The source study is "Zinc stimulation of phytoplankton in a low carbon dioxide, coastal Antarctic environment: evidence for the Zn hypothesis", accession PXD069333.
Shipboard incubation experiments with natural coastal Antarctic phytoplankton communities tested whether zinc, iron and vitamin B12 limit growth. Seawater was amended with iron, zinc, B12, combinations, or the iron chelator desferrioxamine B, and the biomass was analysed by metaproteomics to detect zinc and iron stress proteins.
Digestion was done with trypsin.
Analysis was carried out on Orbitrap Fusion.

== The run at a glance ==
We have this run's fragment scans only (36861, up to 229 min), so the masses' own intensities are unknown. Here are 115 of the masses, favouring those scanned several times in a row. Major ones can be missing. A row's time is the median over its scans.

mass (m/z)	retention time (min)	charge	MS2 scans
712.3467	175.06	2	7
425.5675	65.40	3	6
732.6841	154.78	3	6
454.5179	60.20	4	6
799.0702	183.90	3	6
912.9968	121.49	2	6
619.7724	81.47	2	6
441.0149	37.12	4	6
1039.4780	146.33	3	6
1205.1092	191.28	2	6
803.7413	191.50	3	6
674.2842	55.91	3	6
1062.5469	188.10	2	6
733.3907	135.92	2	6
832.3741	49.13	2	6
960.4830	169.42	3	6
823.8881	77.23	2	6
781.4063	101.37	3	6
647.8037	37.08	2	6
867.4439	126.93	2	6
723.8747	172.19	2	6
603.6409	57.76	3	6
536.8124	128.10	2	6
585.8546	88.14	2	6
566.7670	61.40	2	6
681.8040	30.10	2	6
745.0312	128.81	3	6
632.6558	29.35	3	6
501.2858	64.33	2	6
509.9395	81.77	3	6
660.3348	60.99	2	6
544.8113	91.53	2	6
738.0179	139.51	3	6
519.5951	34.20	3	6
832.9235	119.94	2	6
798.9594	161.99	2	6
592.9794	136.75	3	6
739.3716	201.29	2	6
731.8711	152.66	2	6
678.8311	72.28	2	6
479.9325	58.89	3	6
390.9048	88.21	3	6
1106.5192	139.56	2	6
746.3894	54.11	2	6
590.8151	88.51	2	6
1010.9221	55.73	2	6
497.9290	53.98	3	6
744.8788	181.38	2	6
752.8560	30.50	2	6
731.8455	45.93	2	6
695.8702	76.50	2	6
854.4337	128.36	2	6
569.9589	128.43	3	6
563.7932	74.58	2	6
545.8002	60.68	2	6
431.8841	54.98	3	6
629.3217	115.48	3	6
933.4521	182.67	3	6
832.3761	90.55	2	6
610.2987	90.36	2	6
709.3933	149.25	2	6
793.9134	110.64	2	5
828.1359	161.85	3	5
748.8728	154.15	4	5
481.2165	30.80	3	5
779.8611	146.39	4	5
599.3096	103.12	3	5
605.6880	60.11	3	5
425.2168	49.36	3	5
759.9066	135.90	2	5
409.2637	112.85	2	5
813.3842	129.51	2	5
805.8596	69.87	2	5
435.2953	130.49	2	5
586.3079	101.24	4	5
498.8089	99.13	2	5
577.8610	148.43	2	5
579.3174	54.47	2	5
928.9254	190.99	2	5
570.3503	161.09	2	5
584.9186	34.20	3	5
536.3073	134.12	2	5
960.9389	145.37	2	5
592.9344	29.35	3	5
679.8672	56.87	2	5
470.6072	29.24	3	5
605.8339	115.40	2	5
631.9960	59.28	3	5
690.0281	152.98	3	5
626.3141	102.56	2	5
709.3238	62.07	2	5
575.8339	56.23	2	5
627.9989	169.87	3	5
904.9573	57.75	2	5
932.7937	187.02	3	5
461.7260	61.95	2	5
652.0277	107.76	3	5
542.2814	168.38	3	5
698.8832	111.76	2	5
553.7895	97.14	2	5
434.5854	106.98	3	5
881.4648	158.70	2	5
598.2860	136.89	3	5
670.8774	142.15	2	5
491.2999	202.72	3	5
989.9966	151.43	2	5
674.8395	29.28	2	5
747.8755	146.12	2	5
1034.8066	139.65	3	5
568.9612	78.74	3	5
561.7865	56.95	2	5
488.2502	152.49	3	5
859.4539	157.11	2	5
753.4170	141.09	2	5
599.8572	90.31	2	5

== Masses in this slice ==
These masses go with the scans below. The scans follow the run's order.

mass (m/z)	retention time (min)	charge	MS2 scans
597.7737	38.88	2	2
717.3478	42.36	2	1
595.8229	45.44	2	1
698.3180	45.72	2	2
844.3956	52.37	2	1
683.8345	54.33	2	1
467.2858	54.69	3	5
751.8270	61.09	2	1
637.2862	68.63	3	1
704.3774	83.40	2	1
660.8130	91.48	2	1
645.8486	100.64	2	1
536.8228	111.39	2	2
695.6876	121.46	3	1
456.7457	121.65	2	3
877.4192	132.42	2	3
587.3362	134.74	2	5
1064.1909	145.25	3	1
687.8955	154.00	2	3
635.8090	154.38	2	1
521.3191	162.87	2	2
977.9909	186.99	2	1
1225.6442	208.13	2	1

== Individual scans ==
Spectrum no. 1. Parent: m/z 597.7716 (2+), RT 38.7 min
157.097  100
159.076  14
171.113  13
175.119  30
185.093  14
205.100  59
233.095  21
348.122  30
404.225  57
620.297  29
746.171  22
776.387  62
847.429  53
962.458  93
Ion assignments: y1 +R 175.119, y4 +AAS 404.225, y6 +TD 620.297, y8 +GV 776.387, y9 +A 847.429, y10 +D 962.458, b2 +TM 233.095, b3 +D 348.122, a2 205.100, internal-GV 157.097, internal-AS 159.076
Peptide call: TMDAGVTDAASR, highly likely

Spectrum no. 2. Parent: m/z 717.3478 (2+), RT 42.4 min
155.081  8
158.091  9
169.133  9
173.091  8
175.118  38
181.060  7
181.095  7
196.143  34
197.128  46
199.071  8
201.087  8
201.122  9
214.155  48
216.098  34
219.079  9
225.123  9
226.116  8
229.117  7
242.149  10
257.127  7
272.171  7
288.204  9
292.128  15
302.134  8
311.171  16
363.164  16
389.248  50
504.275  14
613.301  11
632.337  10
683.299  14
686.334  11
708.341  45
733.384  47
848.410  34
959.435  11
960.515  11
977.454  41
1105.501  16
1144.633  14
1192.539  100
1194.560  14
Ion assignments: y1 +R 175.118, y2 +I 288.204, y3 +T 389.248, y4 +D 504.275, y5 +Q 632.337, y6 +T 733.384, y7 +D 848.410, y8 +E 977.454, y9 +Q 1105.501, y10 +S 1192.539, b2 +QL 242.149, y1-NH3 158.091, y8-H2O 959.435, b2-NH3 225.123, b3-H2O 311.171, b6-H2O 683.299, a2 214.155, parent-H2O^2 708.341, internal-LS 201.122, internal-SQ 216.098
Peptide call: QLSQEDTQDTIR, almost certain

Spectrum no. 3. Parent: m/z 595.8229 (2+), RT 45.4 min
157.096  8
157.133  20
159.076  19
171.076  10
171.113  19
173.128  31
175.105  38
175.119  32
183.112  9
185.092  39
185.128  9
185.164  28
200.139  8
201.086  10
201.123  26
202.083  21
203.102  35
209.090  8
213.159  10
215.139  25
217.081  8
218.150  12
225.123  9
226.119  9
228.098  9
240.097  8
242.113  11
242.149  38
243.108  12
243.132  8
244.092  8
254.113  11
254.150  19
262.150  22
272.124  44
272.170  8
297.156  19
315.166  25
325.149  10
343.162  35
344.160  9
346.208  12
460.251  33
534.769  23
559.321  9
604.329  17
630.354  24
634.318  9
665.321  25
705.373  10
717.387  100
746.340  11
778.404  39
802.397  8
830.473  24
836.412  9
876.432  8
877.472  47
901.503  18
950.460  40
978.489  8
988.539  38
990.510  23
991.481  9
Ion assignments: y2 +AK 218.150, y4 +GA 346.208, y5 +N 460.251, y6 +V 559.321, y7 +A 630.354, y8 +S 717.387, y9 +I 830.473, y10 +A 901.503, y11 +S 988.539, b2 +TT 203.102, y2-H2O 200.139, y2-NH3 201.123, b2-H2O 185.092, b3-H2O 272.124, b4-H2O 343.162, a2 175.105, internal-NGA 243.108
Peptide call: TTSAISAVNGAAK, almost certain

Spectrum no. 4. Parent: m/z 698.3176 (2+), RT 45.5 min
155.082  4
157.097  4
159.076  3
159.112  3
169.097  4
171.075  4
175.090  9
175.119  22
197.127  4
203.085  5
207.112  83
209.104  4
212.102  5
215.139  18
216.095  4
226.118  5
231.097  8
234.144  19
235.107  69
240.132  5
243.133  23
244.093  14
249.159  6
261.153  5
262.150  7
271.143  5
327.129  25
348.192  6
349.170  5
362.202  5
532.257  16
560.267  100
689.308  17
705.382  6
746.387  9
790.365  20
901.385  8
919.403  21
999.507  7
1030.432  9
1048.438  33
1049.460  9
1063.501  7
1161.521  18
Ion assignments: y2 +SK 234.144, y3 +D 349.170, y5 +PN 560.267, y6 +E 689.308, y7 +T 790.365, y8 +E 919.403, y9 +E 1048.438, y10 +L 1161.521, b2 +AY 235.107, b3 +L 348.192, y8-H2O 901.385, b9-NH3 1030.432, a2 207.112, internal-PN 212.102, internal-LE-CO 215.139, internal-ET 231.097, internal-LE 243.133, internal-PND 327.129
Peptide call: AYLEETEPNDSK, almost certain

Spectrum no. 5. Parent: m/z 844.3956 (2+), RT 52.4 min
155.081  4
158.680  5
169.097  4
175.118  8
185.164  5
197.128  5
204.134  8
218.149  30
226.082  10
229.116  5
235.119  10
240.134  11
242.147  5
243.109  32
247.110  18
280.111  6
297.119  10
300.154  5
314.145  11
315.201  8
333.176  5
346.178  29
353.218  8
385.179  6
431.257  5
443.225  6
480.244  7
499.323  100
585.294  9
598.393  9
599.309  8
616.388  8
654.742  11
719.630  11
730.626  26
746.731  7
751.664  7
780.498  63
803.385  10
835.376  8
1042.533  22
Ion assignments: y2 +AK 218.149, y3 +D 333.176, y4 +F 480.244, y9 1042.533, b2 +NQ 243.109, b3 +A 314.145, b4 +A 385.179, b2-NH3 226.082, b3-NH3 297.119
Peptide call: NQAAM(+15.99)NPHNTIFDAK, almost certain

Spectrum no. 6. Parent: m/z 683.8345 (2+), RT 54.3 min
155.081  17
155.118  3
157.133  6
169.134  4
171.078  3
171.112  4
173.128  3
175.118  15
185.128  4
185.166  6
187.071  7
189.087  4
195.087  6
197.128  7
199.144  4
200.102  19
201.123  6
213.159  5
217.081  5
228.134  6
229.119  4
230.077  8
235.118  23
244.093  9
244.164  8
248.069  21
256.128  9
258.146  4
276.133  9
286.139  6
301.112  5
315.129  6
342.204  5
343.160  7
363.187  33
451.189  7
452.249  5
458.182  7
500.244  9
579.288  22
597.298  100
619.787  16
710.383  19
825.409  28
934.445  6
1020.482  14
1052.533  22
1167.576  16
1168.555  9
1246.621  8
Ion assignments: y3 +SEK 363.187, y4 +H 500.244, y5 +P 597.298, y6 +I 710.383, y7 +D 825.409, y10 +GGL 1052.533, b3 +GAA 200.102, b4 +D 315.129, y2-H2O 258.146, y5-H2O 579.288, internal-GL 171.112, internal-AD 187.071, internal-SE-CO 189.087, internal-LD-CO 201.123, internal-SE 217.081, internal-GGL 228.134, internal-LD 229.119, internal-DGG 230.077, internal-PH 235.118, internal-ADG 244.093, internal-GLD 286.139, internal-ADGG 301.112, internal-LDI 342.204, internal-DGGL 343.160, internal-PHSE 451.189
Peptide call: GAADGGLDIPHSEK, almost certain

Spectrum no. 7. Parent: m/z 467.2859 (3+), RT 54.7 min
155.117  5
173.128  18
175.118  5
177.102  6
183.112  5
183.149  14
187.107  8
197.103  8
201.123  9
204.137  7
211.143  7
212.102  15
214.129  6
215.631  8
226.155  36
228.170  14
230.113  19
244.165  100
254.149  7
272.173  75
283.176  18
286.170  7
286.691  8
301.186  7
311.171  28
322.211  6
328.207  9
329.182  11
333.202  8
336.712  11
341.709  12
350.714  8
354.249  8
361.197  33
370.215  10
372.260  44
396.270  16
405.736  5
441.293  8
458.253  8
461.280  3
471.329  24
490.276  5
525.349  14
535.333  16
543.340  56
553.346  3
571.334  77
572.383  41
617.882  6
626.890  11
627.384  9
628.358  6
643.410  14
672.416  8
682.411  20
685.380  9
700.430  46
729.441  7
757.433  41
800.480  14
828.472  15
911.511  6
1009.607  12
Ion assignments: y2 +PK 244.165, y3 +K 372.260, y4 +V 471.329, y5 +T 572.383, y5^2 286.691, y6 +A 643.410, y6^2 322.211, y7 +G 700.430, b6^2 350.714, b7 +G 757.433, b8 +A 828.472, y2-H2O 226.155, y3-H2O 354.249, b6-H2O 682.411, b6-H2O^2 341.709, b7-H2O^2 370.215, b8-H2O^2 405.736, b9-H2O 911.511, a7 729.441, a8 800.480, parent-H2O^3 461.280, internal-GAT-H2O 212.102, internal-GAT 230.113, internal-GATV 329.182
Peptide call: YGRPLLGATVKPK, almost certain

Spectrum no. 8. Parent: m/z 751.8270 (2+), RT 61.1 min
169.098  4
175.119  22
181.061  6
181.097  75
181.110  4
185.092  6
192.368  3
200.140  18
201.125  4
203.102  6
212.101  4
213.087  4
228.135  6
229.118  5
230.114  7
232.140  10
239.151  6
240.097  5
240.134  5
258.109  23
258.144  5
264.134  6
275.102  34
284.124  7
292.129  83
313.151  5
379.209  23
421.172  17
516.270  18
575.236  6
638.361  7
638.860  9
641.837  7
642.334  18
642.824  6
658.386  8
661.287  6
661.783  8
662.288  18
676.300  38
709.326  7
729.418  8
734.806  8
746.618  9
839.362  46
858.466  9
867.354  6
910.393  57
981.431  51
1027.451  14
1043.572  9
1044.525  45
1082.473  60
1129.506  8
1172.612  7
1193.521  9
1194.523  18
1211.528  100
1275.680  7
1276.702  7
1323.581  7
Ion assignments: y1 +R 175.119, y2 +G 232.140, y3 +F 379.209, y4 +H 516.270, y5 +C(+57.02) 676.300, y6 +Y 839.362, y7 +A 910.393, y8 +A 981.431, y10 +ET 1211.528, b2 +YQ 292.129, b3 +E 421.172, y10-H2O 1193.521, y11-H2O^2 661.287, y11-NH3^2 661.783, b2-NH3 275.102, a2 264.134, internal-QE-CO 230.114, internal-QE-H2O 240.097, internal-QE 258.109
Peptide call: YQETAAYC(+57.02)HFGR, almost certain

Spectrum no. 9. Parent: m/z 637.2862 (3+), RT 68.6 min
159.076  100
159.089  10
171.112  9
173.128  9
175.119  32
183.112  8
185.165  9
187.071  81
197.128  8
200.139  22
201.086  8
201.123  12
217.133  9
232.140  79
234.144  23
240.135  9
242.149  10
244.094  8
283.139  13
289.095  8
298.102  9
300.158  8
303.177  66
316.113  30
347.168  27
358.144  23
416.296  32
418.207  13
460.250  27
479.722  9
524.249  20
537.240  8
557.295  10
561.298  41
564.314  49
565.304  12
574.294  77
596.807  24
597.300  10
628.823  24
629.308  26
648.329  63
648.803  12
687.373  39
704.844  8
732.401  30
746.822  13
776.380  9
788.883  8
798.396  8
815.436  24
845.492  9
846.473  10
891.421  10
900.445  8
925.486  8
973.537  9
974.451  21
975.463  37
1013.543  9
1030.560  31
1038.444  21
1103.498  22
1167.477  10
Ion assignments: y1 +R 175.119, y2 +G 232.140, y3 +D 347.168, y4 +L 460.250, y5 +T 561.298, y6 +S 648.329, y8 +DQ 891.421, y9 +M(+15.99) 1038.444, y12^2 +IKE 704.844, b2 +DA 187.071, b3 +E 316.113, y9-CH4SO 974.451, y10-CH4SO 1103.498, b3-H2O 298.102, a2 159.076
Peptide call: DAEDAIKEM(+15.99)DQSTLDGR, almost certain

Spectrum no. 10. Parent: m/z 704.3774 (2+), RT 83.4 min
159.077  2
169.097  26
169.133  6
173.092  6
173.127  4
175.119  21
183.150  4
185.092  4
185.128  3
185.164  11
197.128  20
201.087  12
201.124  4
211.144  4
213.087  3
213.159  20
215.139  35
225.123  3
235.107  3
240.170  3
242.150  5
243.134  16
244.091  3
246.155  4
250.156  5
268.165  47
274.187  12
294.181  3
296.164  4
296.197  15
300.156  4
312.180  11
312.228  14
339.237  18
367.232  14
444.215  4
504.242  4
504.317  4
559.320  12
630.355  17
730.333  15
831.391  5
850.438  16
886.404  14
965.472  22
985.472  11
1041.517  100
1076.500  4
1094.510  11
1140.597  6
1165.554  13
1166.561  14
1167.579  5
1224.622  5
Ion assignments: y1 +R 175.119, y2 +A 246.155, y4 +EE 504.242, y6 +PE 730.333, y7 +T 831.391, y9 +PL 1041.517, y10 +V 1140.597, b2 +AP 169.097, b3 +V 268.165, b4 +V 367.232, b3-H2O 250.156, a3 240.170, a4 339.237, internal-PVV 296.197
Peptide call: APVVPLTPEEEAR, almost certain
Looks chimeric with: ELAEDGYAGVEVR, charge 2, m/z 704.34; its peaks: b2 243.134, y2 274.187, y5 559.320, y6 630.355, y8 850.438, y9 965.472, y10 1094.510

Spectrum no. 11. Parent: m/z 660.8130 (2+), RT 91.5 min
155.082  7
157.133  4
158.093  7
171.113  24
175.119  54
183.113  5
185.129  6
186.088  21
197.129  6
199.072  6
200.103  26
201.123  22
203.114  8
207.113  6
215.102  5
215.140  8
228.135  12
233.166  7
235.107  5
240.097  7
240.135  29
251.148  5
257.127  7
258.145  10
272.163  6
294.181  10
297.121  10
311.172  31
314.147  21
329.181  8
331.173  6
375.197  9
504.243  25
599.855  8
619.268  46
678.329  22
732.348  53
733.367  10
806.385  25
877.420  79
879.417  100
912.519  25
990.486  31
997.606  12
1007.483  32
Ion assignments: y1 +R 175.119, y3 +AE 375.197, y4 +E 504.243, y5 +D 619.268, y6 +I 732.348, y7 +F 879.417, y8 +Q 1007.483, b3 +GGA 186.088, b4 +Q 314.147, b4-NH3 297.121, a3 158.093, internal-AQ 200.103, internal-QQ 257.127
Peptide call: GGAQQFIDEAER, almost certain

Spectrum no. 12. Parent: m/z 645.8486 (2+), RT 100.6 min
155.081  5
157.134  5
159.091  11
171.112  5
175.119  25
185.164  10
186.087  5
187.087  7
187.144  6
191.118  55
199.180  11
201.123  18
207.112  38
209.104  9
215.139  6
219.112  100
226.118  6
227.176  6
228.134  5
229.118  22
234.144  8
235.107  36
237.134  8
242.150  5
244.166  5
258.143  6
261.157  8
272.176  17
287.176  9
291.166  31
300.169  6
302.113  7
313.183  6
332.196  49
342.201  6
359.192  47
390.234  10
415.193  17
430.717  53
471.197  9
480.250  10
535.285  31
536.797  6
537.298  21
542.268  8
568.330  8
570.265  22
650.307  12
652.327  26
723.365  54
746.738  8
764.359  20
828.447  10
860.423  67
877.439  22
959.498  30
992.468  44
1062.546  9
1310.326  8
Ion assignments: y2 +SK 234.144, y3 +G 291.166, y4 +V 390.234, y5 +F 537.298, y6 +D 652.327, y7 +A 723.365, y8 +H 860.423, y8^2 430.717, y9 +V 959.498, y9^2 480.250, y10^2 +I 536.797, b2 +AF 219.112, b3 +I 332.196, a2 191.118, internal-HA 209.104, internal-VH 237.134, internal-FI 261.157, internal-HADF 471.197
Peptide call: AFIVHADFVGSK, almost certain

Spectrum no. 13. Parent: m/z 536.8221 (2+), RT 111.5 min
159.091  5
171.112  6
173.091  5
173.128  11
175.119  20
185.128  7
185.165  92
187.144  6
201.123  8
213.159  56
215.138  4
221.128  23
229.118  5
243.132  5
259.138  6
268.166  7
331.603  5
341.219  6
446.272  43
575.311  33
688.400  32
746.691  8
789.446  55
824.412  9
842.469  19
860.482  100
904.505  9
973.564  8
Ion assignments: y1 +R 175.119, y4 +GLT 446.272, y5 +E 575.311, y6 +L 688.400, y7 +T 789.446, y8 +A 860.482, y9 +L 973.564, b2 +VL 213.159, y2-NH3 259.138, y8-H2O 842.469, a2 185.165, internal-GL 171.112, internal-AT 173.091, internal-LA 185.128, internal-TL-CO 187.144, internal-TL 215.138, internal-LE 243.132
Peptide call: VLATLEGLTR, almost certain

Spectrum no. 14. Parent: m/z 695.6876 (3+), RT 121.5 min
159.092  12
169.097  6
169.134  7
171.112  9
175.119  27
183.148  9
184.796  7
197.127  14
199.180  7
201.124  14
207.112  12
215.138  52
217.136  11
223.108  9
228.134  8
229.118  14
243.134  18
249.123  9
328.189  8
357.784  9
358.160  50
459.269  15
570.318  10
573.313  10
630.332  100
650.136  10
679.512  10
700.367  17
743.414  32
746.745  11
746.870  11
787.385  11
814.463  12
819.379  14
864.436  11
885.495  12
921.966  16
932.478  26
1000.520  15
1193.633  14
Ion assignments: y1 +R 175.119, y5 459.269, y6 +N 573.313, y7 +G 630.332, y8 +L 743.414, y9 +A 814.463, y10 +A 885.495, y11 +D 1000.520, y17^2 864.436, y18^2 +D 921.966, b2 +LE 243.134, b3 +D 358.160, b5 +LV 570.318, a2 215.138, internal-LG 171.112, internal-DL-CO 201.124, internal-GGL 228.134, internal-DL 229.118, internal-DLV 328.189
Peptide call: LEDLVEQ(+0.98)EKDAALGNGGLGR, highly likely

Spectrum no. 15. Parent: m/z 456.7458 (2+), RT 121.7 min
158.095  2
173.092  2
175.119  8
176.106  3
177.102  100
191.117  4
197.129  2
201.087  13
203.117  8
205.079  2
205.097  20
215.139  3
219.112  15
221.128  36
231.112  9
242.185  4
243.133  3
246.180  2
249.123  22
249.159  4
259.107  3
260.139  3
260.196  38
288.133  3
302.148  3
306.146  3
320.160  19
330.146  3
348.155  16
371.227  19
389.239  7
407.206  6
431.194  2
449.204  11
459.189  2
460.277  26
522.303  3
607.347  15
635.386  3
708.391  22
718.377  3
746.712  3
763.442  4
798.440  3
Ion assignments: y2 +LK 260.196, y3 +E 389.239, y4 +A 460.277, y5 +F 607.347, y6 +T 708.391, b2 +GF 205.097, b3 +T 306.146, y2-H2O 242.185, y3-H2O 371.227, b3-H2O 288.133, a2 177.102, internal-AE-CO 173.092, internal-FA-CO 191.117, internal-AE 201.087, internal-EL-CO 215.139, internal-FA 219.112, internal-FT-CO 221.128, internal-FT-H2O 231.112, internal-EL 243.133, internal-FT 249.123, internal-TFA-H2O 302.148, internal-TFA 320.160, internal-FAE-H2O 330.146, internal-FAE 348.155, internal-TFAE 449.204
Peptide call: GFTFAELK, almost certain

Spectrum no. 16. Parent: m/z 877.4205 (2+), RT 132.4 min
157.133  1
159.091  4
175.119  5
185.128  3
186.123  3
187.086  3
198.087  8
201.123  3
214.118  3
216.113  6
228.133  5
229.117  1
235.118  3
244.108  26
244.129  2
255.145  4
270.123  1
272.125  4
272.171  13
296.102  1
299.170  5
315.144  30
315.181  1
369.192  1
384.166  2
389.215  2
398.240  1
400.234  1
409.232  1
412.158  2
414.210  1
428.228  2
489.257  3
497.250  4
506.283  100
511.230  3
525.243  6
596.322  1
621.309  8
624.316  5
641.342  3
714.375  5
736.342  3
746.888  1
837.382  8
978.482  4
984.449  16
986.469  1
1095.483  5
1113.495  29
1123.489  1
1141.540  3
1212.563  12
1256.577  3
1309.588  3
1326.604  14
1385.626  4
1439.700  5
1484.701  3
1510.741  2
Ion assignments: y1 +R 175.119, y2 +P 272.171, y3 +H 409.232, y4 +P 506.283, y5 +D 621.309, y6 +D 736.342, y7 +T 837.382, y8 +F 984.449, y9 +E 1113.495, y10 +V 1212.563, y11 +N 1326.604, y12 +L 1439.700, y13 +A 1510.741, b2 +GW 244.108, b3 +A 315.144, b4 +L 428.228, b6 +NV 641.342, y2-NH3 255.145, y4-NH3 489.257, y9-H2O 1095.483, y11-NH3 1309.588, b5-NH3 525.243, b6-NH3 624.316, a2 216.113, a4 400.234, internal-AL-CO 157.133, internal-AL 185.128, internal-NV-CO 186.123, internal-VE-CO 201.123, internal-NV 214.118, internal-LN 228.133, internal-VE 229.117, internal-PH 235.118, internal-ALN 299.170, internal-ALNV 398.240, imm W 159.091
Peptide call: GWALNVEFTDDPHPR, almost certain

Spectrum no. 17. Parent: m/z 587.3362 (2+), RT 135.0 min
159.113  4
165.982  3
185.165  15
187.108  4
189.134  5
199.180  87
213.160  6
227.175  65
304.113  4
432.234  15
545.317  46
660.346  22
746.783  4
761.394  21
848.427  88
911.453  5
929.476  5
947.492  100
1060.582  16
Ion assignments: y1 +R(+14.02) 189.134, y3 +WG 432.234, y4 +I 545.317, y5 +D 660.346, y6 +T 761.394, y7 +S 848.427, y8 +V 947.492, y9 +L 1060.582, b2 +IL 227.175, y8-H2O 929.476, a2 199.180, internal-VS-CO 159.113, internal-LV-CO 185.165, internal-VS 187.108, internal-LV 213.160, internal-STD 304.113
Peptide call: ILVSTDIWGR(+14.02), highly likely

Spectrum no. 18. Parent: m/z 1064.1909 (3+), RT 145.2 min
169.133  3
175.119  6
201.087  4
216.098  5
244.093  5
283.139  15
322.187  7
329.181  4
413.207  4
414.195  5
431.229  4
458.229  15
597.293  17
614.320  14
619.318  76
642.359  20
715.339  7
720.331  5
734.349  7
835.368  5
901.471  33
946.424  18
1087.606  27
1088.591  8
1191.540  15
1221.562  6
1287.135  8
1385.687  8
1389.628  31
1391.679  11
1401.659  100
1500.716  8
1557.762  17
Ion assignments: y1 +R 175.119, y2 +F 322.187, y5 +PAE 619.318, y6 +D 734.349, y8 +PD 946.424, y11 +GFA 1221.562, y13 +PA 1389.628, b2 +AE 201.087, b6 642.359, b10 1087.606, b17^2 901.471, internal-PGQ 283.139
Peptide call: AETALRPGYKPGQIGFDPAGFAPDDPAEFR, highly likely

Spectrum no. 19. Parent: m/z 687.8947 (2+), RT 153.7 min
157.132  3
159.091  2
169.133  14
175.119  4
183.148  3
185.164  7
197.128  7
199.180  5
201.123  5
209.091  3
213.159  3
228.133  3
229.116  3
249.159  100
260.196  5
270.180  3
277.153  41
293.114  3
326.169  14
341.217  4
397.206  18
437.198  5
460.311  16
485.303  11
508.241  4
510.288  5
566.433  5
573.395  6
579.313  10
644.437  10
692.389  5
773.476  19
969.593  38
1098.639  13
Ion assignments: y2 +IK 260.196, y4 +SI 460.311, y5 +I 573.395, y6 +A 644.437, y7 +E 773.476, y9 +PV 969.593, y9^2 485.303, y10 +E 1098.639, b2 +LY 277.153, a2 249.159, internal-PV-CO 169.133, internal-PV 197.128, internal-IS 201.123, internal-VE 229.116, internal-YE 293.114, internal-EPV 326.169, internal-PVEA 397.206, internal-PVEAI 510.288
Peptide call: LYEPVEAISIIK, almost certain

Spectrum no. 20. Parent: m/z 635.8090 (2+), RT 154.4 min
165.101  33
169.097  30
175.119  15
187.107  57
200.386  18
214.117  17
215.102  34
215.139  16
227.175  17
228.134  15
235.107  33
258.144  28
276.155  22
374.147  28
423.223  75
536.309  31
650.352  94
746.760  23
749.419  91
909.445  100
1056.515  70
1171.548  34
Ion assignments: y2 +EK 276.155, y3 +F 423.223, y4 +L 536.309, y5 +N 650.352, y6 +V 749.419, y7 +C(+57.02) 909.445, y8 +F 1056.515, y9 +D 1171.548, b2 +VD 215.102, y2-H2O 258.144, a2 187.107, internal-VN 214.117, internal-NL 228.134, internal-C(+57.02)VN 374.147
Peptide call: VDFC(+57.02)VNLFEK, almost certain

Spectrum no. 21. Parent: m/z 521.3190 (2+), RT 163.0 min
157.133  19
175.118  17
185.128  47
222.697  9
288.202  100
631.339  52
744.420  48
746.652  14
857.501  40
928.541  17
Ion assignments: y1 +R 175.118, y2 +L 288.202, y5 +DID 631.339, y6 +L 744.420, y7 +L 857.501, y8 +A 928.541, b2 +IA 185.128, a2 157.133
Peptide call: IALLDIDLR, almost certain

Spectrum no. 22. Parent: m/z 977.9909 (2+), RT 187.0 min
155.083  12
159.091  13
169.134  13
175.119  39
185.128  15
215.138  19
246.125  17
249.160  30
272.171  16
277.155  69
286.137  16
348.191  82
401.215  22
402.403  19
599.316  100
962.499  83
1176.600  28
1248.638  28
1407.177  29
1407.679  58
Ion assignments: y1 +R 175.119, y3 +PE 401.215, y5 +PT 599.316, y8 +SYI 962.499, y10 +VD 1176.600, b2 +IY 277.155, b3 +A 348.191, a2 249.160, internal-AL 185.128, internal-DAV 286.137
Peptide call: IYALMDAVDSYIPTPER picked at isotope +1, highly likely

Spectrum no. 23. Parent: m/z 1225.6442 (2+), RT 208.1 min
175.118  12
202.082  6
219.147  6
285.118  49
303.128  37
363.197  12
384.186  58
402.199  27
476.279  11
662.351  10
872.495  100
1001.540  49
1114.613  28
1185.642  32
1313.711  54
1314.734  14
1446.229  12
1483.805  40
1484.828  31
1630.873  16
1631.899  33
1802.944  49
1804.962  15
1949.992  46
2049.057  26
Ion assignments: y1 +R 175.118, y3 +TS 363.197, y4 +L 476.279, y5 +W 662.351, y7 +PI 872.495, y8 +E 1001.540, y9 +L 1114.613, y10 +A 1185.642, y11 +Q 1313.711, y13 +GI 1483.805, y14 +F 1630.873, y16 +GD 1802.944, y17 +F 1949.992, y18 +V 2049.057, b2 +SN 202.082, b3 +T 303.128, b4 +V 402.199, b3-H2O 285.118, b4-H2O 384.186
Peptide call: SNTVVFGDFGIQALEPIWLTSR, almost certain

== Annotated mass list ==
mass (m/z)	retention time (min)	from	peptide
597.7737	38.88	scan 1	TMDAGVTDAASR
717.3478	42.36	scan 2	QLSQEDTQDTIR
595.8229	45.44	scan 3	TTSAISAVNGAAK
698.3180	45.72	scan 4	AYLEETEPNDSK
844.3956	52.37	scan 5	NQAAM(+15.99)NPHNTIFDAK
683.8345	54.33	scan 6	GAADGGLDIPHSEK
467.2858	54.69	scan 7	YGRPLLGATVKPK
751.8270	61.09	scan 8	YQETAAYC(+57.02)HFGR
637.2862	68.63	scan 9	DAEDAIKEM(+15.99)DQSTLDGR
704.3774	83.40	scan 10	APVVPLTPEEEAR
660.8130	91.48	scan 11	GGAQQFIDEAER
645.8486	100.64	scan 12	AFIVHADFVGSK
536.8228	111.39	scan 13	VLATLEGLTR
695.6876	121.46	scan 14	LEDLVEQ(+0.98)EKDAALGNGGLGR
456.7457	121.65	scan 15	GFTFAELK
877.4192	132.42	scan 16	GWALNVEFTDDPHPR
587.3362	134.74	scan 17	ILVSTDIWGR(+14.02)
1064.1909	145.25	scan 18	AETALRPGYKPGQIGFDPAGFAPDDPAEFR
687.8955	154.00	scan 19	LYEPVEAISIIK
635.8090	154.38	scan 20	VDFC(+57.02)VNLFEK
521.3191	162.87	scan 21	IALLDIDLR
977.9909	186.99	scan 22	IYALMDAVDSYIPTPER picked at isotope +1
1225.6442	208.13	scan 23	SNTVVFGDFGIQALEPIWLTSR